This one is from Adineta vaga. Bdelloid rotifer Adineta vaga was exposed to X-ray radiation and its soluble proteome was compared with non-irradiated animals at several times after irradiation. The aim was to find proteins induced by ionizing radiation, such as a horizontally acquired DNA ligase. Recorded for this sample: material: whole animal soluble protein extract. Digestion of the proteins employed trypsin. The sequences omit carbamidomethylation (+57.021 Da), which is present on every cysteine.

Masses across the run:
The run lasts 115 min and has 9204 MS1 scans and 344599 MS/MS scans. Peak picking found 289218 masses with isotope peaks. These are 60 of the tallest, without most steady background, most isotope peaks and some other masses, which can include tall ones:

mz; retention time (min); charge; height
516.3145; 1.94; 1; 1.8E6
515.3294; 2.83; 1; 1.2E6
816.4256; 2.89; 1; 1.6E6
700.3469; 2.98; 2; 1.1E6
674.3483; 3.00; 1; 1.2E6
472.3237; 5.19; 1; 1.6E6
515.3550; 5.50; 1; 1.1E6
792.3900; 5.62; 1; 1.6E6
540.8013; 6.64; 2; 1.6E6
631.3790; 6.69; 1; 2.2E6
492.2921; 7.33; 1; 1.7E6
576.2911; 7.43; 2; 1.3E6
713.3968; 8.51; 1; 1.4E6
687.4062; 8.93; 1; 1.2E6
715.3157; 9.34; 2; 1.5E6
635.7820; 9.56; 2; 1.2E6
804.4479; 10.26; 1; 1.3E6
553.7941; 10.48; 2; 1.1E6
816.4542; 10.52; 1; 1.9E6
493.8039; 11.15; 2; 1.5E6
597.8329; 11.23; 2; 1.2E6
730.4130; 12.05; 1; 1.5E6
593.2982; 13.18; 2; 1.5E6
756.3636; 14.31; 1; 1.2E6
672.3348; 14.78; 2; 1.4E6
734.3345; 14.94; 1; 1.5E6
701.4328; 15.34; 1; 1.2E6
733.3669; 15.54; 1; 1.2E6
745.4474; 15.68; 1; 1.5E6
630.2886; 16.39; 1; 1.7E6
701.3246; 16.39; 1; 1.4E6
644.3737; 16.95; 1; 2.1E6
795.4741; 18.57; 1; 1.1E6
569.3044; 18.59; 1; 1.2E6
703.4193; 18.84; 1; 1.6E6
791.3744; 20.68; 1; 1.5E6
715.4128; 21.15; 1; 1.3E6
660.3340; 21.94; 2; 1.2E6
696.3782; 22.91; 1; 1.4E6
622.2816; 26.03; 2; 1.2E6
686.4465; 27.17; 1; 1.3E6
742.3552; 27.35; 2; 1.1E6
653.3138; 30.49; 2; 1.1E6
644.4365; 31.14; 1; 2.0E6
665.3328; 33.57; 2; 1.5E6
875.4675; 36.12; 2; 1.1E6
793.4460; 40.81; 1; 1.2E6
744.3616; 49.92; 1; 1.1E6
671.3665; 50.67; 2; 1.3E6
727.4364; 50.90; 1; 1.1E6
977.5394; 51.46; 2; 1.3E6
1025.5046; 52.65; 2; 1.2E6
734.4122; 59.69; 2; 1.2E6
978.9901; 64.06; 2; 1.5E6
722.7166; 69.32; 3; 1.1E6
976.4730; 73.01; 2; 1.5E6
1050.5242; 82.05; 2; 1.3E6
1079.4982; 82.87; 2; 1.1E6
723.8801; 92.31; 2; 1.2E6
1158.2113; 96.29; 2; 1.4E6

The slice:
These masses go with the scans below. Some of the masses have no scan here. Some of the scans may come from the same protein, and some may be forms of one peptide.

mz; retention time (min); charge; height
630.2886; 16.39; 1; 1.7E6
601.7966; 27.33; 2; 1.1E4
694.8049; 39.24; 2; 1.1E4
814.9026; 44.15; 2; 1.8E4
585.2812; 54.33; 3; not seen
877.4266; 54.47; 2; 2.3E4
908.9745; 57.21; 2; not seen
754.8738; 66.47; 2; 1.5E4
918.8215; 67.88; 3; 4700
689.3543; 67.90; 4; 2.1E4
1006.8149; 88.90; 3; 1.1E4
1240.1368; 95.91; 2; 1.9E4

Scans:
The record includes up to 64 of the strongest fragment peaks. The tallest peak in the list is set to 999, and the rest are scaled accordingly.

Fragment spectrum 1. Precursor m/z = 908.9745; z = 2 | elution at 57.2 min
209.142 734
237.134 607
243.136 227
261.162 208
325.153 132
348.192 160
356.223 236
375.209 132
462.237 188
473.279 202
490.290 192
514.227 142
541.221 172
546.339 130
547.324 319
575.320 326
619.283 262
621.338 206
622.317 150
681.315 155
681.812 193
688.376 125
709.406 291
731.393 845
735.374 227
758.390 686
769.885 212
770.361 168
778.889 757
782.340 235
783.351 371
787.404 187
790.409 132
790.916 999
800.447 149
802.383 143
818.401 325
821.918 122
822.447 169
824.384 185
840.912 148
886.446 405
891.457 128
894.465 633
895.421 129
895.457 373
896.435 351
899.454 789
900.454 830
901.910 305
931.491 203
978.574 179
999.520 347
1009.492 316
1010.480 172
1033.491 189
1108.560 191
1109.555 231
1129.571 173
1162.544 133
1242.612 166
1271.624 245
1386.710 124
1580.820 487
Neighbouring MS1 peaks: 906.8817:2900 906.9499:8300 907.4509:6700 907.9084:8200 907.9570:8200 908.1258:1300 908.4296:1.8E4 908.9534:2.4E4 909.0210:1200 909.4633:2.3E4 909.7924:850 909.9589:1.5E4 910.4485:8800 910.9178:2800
Peak annotations: 731.393 is y7, 894.465 is y8, 1009.492 is y9, 1108.560 is y10, 1271.624 is y11, 1580.820 is y14, 790.916 is y14^2, 237.134 is b2, 546.339 is b5, 709.406 is b6, 209.142 is a2, 900.454 is prec-17^2, 473.279 is int(PVIY), 1109.555 is y10 13C
Match: HVPVIYVDYPGETSLK
Reliability: 90%
Competing matches: none found
Protein: Dynein heavy chain, cytoplasmic (EDS130_LOCUS21755, A0A814RNX3, Adineta ricciae)

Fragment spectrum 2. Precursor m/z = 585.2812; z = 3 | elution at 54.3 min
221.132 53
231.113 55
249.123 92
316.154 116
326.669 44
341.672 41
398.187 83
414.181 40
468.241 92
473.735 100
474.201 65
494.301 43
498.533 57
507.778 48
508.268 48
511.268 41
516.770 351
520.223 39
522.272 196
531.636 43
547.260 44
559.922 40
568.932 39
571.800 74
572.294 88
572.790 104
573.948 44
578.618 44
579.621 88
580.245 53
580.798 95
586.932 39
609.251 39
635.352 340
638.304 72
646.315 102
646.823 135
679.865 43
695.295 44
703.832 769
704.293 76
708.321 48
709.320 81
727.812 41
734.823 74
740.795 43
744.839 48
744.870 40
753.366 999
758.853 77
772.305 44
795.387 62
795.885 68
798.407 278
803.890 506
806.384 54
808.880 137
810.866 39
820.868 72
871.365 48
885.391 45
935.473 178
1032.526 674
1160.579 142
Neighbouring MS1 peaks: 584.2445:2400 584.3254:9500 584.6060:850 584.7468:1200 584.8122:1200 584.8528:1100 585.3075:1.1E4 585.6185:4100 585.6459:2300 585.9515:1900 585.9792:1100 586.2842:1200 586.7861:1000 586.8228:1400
Peak annotations: 522.272 is y4, 635.352 is y5, 798.407 is y6, 935.473 is y7, 468.241 is y7^2, 1032.526 is y8, 516.770 is y8^2, 1160.579 is y9, 580.798 is y9^2, 646.315 is y10^2, 703.832 is y11^2, 753.366 is y12^2, 803.890 is y13^2, 249.123 is b2, 231.113 is b2-18, 221.132 is a2, 474.201 is int(VDMQ), 511.268 is int(PHYI)
Match: FTVDMQPHYIYSPR
Reliability: 99%
Competing matches: none found
Protein: Dynein heavy chain, cytoplasmic (EDS130_LOCUS21755, A0A814RNX3, Adineta ricciae)

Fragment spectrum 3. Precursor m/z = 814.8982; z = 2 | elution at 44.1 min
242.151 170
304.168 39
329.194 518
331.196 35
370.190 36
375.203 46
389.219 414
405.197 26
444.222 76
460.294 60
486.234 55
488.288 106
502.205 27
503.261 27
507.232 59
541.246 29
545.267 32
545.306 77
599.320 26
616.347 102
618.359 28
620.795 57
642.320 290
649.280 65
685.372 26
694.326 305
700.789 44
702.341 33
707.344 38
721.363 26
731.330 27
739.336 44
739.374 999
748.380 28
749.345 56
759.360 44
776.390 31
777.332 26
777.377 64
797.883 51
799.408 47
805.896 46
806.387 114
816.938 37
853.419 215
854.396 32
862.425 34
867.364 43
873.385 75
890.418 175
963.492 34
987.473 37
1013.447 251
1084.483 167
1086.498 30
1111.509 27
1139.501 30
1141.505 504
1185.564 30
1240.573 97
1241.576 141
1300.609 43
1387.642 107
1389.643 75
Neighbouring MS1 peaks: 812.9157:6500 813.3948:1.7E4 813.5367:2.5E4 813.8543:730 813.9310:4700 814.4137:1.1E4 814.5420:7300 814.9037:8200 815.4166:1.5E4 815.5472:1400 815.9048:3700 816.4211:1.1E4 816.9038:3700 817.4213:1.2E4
Peak annotations: 329.194 is y3, 444.222 is y4, 545.267 is y5, 642.320 is y6, 739.374 is y7, 370.190 is y7^2, 853.419 is y8, 1013.447 is y9, 507.232 is y9^2, 1084.483 is y10, 1141.505 is y11, 1240.573 is y12, 620.795 is y12^2, 1387.642 is y13, 694.326 is y13^2, 242.151 is b2, 389.219 is b3, 488.288 is b4, 545.306 is b5, 616.347 is b6, 890.418 is b8, 987.473 is b9, 1185.564 is b11, 1300.609 is b12, 721.363 is y7-18, 749.345 is y14-18^2, 599.320 is b6-17, 759.360 is b7-17, 873.385 is b8-17, 460.294 is a4, 862.425 is a8, 805.896 is prec-18^2, 806.387 is prec-17^2, 304.168 is int(FVG), 375.203 is int(QFV), 1241.576 is y12 13C
Match: LQFVGACNPPTDPGR
Reliability: 50%
Competing matches: IQFVGACNPPTDPGR - 50%
Protein: Dynein heavy chain, cytoplasmic (EDS130_LOCUS21755, A0A814RNX3, Adineta ricciae)

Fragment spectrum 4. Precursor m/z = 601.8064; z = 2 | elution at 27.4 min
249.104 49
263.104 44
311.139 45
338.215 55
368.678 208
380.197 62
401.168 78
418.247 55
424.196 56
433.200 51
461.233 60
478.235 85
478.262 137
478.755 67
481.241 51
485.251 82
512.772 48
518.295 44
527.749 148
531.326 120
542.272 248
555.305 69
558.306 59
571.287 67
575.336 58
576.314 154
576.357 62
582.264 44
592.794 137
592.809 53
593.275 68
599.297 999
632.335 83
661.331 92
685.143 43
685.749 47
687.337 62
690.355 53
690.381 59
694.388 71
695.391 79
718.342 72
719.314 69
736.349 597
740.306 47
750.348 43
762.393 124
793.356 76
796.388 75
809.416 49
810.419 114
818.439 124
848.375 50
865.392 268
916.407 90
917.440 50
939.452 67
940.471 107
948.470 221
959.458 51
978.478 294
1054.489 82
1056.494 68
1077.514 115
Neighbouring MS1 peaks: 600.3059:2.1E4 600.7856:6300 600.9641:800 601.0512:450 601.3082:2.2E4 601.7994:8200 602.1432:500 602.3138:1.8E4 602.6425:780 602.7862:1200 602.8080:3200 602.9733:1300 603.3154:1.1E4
Peak annotations: 485.251 is y3, 542.272 is y4, 599.297 is y5, 736.349 is y6, 368.678 is y6^2, 865.392 is y7, 433.200 is y7^2, 978.478 is y8, 661.331 is b6, 718.342 is b7, 582.264 is y5-17, 719.314 is y6-17, 848.375 is y7-17, 424.196 is y7-18^2, 690.355 is a7, 592.794 is prec-18^2, 311.139 is int(FY)
Match: (-17.03)-QILEHGGFYR
Reliability: 99%
Competing matches: none found
Protein: Dynein heavy chain, cytoplasmic (EDS130_LOCUS21755, A0A814RNX3, Adineta ricciae)

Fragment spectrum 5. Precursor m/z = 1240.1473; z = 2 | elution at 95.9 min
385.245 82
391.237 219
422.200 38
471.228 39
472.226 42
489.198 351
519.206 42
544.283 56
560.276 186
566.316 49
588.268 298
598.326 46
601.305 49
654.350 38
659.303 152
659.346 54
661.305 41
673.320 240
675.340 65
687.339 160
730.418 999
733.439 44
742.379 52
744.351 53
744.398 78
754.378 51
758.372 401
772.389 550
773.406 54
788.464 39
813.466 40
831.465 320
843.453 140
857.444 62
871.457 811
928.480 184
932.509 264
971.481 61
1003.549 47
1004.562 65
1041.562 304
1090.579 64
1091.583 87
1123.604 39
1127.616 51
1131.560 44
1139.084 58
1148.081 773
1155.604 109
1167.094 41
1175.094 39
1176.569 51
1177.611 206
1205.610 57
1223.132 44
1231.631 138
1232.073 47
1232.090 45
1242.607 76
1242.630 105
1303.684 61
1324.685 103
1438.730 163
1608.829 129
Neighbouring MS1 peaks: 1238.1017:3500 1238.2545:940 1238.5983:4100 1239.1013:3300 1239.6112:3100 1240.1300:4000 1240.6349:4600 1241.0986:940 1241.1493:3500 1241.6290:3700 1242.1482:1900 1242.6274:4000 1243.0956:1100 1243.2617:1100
Peak annotations: 391.237 is y3, 730.418 is y6, 831.465 is y7, 932.509 is y8, 1003.549 is y9, 1090.579 is y10, 1177.611 is y11, 1324.685 is y12, 1438.730 is y13, 1608.829 is y15, 1148.081 is y21^2, 544.283 is b5, 673.320 is b6, 772.389 is b7, 871.457 is b8, 928.480 is b9, 1041.562 is b10, 1155.604 is b11, 1139.084 is y21-18^2, 754.378 is b7-18, 744.398 is a7, 1127.616 is a11, 1231.631 is prec-17^2, 471.228 is int(PELM), 489.198 is int(PDFE), 588.268 is int(PDFEV), 687.339 is int(PDFEVV), 1091.583 is y10 13C
Match: ALPDFEVVGLNFSSATTPELMLK
Reliability: 99%
Competing matches: none found
Protein: Dynein heavy chain, cytoplasmic (EDS130_LOCUS21755, A0A814RNX3, Adineta ricciae)

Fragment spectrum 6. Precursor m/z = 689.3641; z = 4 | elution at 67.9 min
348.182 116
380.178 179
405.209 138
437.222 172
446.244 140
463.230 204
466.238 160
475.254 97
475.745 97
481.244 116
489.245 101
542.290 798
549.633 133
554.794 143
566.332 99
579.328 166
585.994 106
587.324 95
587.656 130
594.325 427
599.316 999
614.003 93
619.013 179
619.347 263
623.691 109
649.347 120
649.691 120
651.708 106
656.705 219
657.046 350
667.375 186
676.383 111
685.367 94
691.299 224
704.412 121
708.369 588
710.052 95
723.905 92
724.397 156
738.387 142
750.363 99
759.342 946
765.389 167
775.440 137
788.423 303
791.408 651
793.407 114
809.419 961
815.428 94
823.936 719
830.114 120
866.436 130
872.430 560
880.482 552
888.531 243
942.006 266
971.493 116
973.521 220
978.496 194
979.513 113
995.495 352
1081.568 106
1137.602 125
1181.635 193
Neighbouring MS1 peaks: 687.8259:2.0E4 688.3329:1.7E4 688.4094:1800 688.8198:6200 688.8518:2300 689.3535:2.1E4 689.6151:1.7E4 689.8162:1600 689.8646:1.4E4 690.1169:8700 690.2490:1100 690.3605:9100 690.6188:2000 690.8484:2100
Peak annotations: 348.182 is y4, 542.290 is y6, 599.316 is y7, 759.342 is y8, 380.178 is y8^2, 872.430 is y9, 971.493 is y10, 1181.635 is y12, 723.905 is y14^2, 788.423 is y15^2, 823.936 is y16^2, 549.633 is y16^3, 880.482 is y17^2, 587.324 is y17^3, 973.521 is y18^2, 649.347 is y18^3, 1137.602 is y21^2, 830.114 is y23^3, 481.244 is b4, 594.325 is b5, 708.369 is b6, 809.419 is b7, 405.209 is b7^2, 995.495 is b8, 554.794 is b9^2, 942.006 is b16^2, 738.387 is b19^3, 815.428 is y16-17^2, 463.230 is b4-18, 791.408 is b7-18, 489.245 is b8-18^2, 566.332 is a5, 466.238 is int(AEHK), 587.656 is y17^3 13C
Match: HETLLNTWLAEHKPLVLCGPPGSGK
Reliability: 99%
Competing matches: none found
Protein: Dynein heavy chain, cytoplasmic (EDS130_LOCUS21755, A0A814RNX3, Adineta ricciae)

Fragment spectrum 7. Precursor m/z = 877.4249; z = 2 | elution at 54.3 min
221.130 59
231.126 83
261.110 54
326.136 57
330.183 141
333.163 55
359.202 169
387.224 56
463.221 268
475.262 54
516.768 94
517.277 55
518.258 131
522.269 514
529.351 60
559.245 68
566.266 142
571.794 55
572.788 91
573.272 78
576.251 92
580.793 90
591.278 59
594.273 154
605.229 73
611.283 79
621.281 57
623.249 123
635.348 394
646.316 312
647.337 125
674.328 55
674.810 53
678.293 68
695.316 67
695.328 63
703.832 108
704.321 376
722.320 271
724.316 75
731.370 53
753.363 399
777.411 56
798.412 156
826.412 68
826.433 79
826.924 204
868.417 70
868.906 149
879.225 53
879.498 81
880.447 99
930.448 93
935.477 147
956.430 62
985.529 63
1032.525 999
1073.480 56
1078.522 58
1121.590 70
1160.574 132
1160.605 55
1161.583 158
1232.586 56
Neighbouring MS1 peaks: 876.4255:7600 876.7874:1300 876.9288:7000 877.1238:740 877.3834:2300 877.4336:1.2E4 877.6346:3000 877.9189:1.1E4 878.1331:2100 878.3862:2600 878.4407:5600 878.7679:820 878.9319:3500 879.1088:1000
Same neutral mass as scan 2, at another charge and at about the same time. Recurring here: that scan's y7, y8, y8^2, y9, y9^2, y10^2, y11^2 and y12^2.
Peak annotations: 359.202 is y3, 522.269 is y4, 635.348 is y5, 798.412 is y6, 935.477 is y7, 1032.525 is y8, 516.768 is y8^2, 1160.574 is y9, 580.793 is y9^2, 646.316 is y10^2, 703.832 is y11^2, 753.363 is y12^2, 463.221 is b4, 722.320 is b6, 956.430 is b8, 1232.586 is b10, 571.794 is y9-18^2, 695.316 is y11-17^2, 330.183 is b3-18, 576.251 is b5-18, 704.321 is b6-18, 221.130 is a2, 868.417 is prec-18^2, 868.906 is prec-17^2, 674.328 is int(PHYIY), 1161.583 is y9 13C
Match: FTVDMQPHYIYSPR
Reliability: 99%
Competing matches: none found
Protein: Dynein heavy chain, cytoplasmic (EDS130_LOCUS21755, A0A814RNX3, Adineta ricciae)

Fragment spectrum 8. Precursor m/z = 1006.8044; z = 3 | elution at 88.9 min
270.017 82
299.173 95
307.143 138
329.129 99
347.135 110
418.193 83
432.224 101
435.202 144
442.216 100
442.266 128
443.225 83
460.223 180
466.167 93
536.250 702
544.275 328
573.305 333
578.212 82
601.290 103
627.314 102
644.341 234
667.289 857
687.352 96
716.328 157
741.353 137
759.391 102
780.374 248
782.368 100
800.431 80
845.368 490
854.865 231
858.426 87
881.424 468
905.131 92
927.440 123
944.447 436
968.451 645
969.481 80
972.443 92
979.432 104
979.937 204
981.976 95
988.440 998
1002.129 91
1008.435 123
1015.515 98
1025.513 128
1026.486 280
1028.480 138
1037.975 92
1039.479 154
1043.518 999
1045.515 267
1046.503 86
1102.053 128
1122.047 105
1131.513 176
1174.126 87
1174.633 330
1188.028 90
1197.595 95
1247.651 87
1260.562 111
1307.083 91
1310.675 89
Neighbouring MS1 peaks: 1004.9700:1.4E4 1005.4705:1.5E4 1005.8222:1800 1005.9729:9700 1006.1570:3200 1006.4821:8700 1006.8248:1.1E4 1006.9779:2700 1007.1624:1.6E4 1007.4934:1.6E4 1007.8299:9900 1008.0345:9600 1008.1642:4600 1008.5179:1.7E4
Peak annotations: 307.143 is y2, 435.202 is y3, 536.250 is y4, 667.289 is y5, 780.374 is y6, 881.424 is y7, 968.451 is y8, 1131.513 is y9, 1260.562 is y10, 854.865 is y14^2, 988.440 is y17^2, 1037.975 is y18^2, 1188.028 is y21^2, 347.135 is b3, 460.223 is b4, 573.305 is b5, 644.341 is b6, 944.447 is b9, 1043.518 is b10, 1197.595 is b12, 1310.675 is b13, 979.432 is y17-18^2, 979.937 is y17-17^2, 329.129 is b3-18, 627.314 is b6-17, 741.353 is b7-17, 1025.513 is b10-18, 1026.486 is b10-17, 432.224 is a4, 299.173 is int(LAN), 442.266 is int(NTLL), 544.275 is int(PGLFE)
Match: MNTLLANGEVPGLFEGDEYSTLMTQCK
Reliability: 99%
Competing matches: none found
Protein: Dynein heavy chain, cytoplasmic (EDS130_LOCUS21755, A0A814RNX3, Adineta ricciae)

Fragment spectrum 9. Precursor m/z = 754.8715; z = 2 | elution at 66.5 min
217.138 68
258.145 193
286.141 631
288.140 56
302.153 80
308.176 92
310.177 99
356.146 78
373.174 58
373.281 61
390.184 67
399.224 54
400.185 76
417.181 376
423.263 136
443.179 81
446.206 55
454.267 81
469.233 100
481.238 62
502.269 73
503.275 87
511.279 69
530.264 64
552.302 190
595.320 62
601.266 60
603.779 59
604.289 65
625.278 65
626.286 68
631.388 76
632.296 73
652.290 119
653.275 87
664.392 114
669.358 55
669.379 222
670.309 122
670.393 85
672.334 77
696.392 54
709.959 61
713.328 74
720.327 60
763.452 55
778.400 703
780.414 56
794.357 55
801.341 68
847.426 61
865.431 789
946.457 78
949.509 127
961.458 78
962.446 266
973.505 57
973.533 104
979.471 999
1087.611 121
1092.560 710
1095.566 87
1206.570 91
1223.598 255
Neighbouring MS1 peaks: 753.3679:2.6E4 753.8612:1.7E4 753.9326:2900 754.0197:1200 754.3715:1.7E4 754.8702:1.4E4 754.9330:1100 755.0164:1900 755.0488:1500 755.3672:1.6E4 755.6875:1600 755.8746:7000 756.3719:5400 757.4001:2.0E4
Peak annotations: 310.177 is y2, 423.263 is y3, 552.302 is y4, 778.400 is y6, 865.431 is y7, 979.471 is y8, 1092.560 is y9, 1223.598 is y10, 286.141 is b3, 417.181 is b4, 530.264 is b5, 847.426 is y7-18, 961.458 is y8-18, 962.446 is y8-17, 481.238 is y8-18^2, 1206.570 is y10-17, 713.328 is b7-18, 258.145 is a3, 502.269 is a5, 302.153 is int(GLM), 356.146 is int(PEE), 443.179 is int(SPEE), 446.206 is int(MLNS), 469.233 is int(PEEL), 632.296 is int(PEELY)
Match: DGLMLNSPEELYK
Reliability: 99%
Competing matches: none found
Protein: Dynein heavy chain, cytoplasmic (EDS130_LOCUS21755, A0A814RNX3, Adineta ricciae)

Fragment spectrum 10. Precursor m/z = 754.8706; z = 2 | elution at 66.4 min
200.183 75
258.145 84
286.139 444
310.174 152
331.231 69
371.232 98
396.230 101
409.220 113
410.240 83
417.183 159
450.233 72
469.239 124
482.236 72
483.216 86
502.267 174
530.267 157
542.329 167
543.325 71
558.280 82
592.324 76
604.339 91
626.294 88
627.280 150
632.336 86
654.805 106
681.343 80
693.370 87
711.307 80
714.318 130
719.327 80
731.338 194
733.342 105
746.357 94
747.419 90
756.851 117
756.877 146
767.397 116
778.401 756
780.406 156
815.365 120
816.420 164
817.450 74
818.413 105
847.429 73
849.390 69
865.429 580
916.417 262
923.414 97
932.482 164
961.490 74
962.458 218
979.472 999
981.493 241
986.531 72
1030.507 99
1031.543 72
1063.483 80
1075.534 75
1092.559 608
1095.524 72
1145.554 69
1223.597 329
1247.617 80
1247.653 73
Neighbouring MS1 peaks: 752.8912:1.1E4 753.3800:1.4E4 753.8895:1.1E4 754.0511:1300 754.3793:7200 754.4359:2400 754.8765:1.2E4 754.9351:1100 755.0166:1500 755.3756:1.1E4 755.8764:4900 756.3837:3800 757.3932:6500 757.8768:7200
Same precursor as scan 9 and at about the same time. Shared peaks include scan 9's b4, b5, y2, y6, y7, y8, y9 and y10.
Peak annotations: 310.174 is y2, 681.343 is y5, 778.401 is y6, 865.429 is y7, 979.472 is y8, 1092.559 is y9, 1223.597 is y10, 286.139 is b3, 417.183 is b4, 530.267 is b5, 731.338 is b7, 847.429 is y7-18, 962.458 is y8-17, 1075.534 is y9-17, 626.294 is b6-18, 627.280 is b6-17, 714.318 is b7-17, 258.145 is a3, 502.267 is a5, 746.357 is prec-17^2
Match: DGLMLNSPEELYK
Reliability: 99%
Competing matches: none found
Protein: Dynein heavy chain, cytoplasmic (EDS130_LOCUS21755, A0A814RNX3, Adineta ricciae)

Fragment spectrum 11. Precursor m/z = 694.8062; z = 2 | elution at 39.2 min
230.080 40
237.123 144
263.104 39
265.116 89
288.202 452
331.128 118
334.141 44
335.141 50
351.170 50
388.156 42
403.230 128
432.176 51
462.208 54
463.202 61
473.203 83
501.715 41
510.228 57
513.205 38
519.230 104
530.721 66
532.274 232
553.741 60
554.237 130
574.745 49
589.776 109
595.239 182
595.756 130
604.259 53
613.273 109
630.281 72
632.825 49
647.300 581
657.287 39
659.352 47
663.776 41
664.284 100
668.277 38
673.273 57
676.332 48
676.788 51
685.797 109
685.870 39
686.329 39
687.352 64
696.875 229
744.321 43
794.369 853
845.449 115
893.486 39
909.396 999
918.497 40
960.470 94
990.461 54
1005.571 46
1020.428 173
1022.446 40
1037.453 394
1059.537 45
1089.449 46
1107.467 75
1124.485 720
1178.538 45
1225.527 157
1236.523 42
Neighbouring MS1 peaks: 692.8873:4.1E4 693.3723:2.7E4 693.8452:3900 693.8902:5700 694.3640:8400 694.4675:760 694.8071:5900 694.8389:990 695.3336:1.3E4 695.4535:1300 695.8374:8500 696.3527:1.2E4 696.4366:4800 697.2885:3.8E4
Peak annotations: 288.202 is y2, 403.230 is y3, 532.274 is y4, 647.300 is y5, 794.369 is y6, 909.396 is y7, 1037.453 is y8, 519.230 is y8^2, 1124.485 is y9, 1225.527 is y10, 613.273 is y10^2, 265.116 is b2, 595.239 is b5, 1020.428 is y8-17, 510.228 is y8-18^2, 1107.467 is y9-17, 553.741 is y9-18^2, 554.237 is y9-17^2, 604.259 is y10-18^2, 334.141 is b3-18, 237.123 is a2, 685.797 is prec-18^2, 263.104 is int(DF)
Match: YTSQDFDEDLR
Reliability: 99%
Competing matches: none found
Protein: Dynein heavy chain, cytoplasmic (EDS130_LOCUS21755, A0A814RNX3, Adineta ricciae)

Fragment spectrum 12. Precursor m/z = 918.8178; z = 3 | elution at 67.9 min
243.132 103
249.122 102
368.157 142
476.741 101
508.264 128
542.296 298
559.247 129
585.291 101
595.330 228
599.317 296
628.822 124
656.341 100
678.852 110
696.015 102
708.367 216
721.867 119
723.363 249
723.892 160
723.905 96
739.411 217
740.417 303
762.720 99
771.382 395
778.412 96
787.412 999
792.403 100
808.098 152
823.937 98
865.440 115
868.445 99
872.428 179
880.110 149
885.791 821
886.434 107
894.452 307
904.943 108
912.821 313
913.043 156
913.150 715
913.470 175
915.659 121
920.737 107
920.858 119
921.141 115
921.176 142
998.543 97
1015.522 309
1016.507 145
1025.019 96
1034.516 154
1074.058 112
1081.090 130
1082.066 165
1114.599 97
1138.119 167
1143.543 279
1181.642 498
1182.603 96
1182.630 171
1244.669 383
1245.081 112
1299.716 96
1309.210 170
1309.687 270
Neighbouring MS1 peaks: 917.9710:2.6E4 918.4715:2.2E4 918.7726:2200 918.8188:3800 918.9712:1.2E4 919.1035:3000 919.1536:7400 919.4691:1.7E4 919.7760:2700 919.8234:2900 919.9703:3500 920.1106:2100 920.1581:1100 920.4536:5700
Same neutral mass as scan 6, at another charge and at about the same time. The peaks in common include that scan's b6, y6, y7, y9, y12, y14^2 and y16^2.
Peak annotations: 542.296 is y6, 599.317 is y7, 872.428 is y9, 1181.642 is y12, 723.892 is y14^2, 823.937 is y16^2, 1244.669 is y23^2, 1309.210 is y24^2, 368.157 is b3, 708.367 is b6, 723.363 is b12^2, 787.412 is b13^2, 998.543 is b17^2, 1015.522 is y19-17^2, 792.403 is b7-17, 778.412 is b13-18^2, 912.821 is prec-18^3, 913.150 is prec-17^3
Match: HETLLNTWLAEHKPLVLCGPPGSGK
Reliability: 98%
Competing matches: none found
Protein: Dynein heavy chain, cytoplasmic (EDS130_LOCUS21755, A0A814RNX3, Adineta ricciae)

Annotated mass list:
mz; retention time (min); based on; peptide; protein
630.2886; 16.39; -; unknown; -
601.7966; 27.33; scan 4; (-17.03)-QILEHGGFYR; Dynein heavy chain, cytoplasmic (A0A814RNX3)
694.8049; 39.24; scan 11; YTSQDFDEDLR; Dynein heavy chain, cytoplasmic (A0A814RNX3)
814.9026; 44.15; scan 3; LQFVGACNPPTDPGR (I or L uncertain); Dynein heavy chain, cytoplasmic (A0A814RNX3)
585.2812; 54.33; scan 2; FTVDMQPHYIYSPR; Dynein heavy chain, cytoplasmic (A0A814RNX3)
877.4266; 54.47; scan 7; FTVDMQPHYIYSPR; Dynein heavy chain, cytoplasmic (A0A814RNX3)
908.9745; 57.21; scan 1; HVPVIYVDYPGETSLK; Dynein heavy chain, cytoplasmic (A0A814RNX3)
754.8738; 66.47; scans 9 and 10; DGLMLNSPEELYK; Dynein heavy chain, cytoplasmic (A0A814RNX3)
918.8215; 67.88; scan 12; HETLLNTWLAEHKPLVLCGPPGSGK; Dynein heavy chain, cytoplasmic (A0A814RNX3)
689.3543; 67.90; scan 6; HETLLNTWLAEHKPLVLCGPPGSGK; Dynein heavy chain, cytoplasmic (A0A814RNX3)
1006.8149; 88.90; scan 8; MNTLLANGEVPGLFEGDEYSTLMTQCK; Dynein heavy chain, cytoplasmic (A0A814RNX3)
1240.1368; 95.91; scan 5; ALPDFEVVGLNFSSATTPELMLK; Dynein heavy chain, cytoplasmic (A0A814RNX3)

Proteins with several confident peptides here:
- Scans 1, 2, 3, 4, 5, 6, 7, 8, 9, 10, 11 and 12: 9 peptides of Dynein heavy chain, cytoplasmic (EDS130_LOCUS21755, A0A814RNX3, Adineta ricciae). These scans cover residues 2603-2627, 2637-2659, 2711-2720, 2732-2746, 2756-2771, 2810-2823, 2993-3003, 3034-3060 and 3066-3078 of its 4684 residues.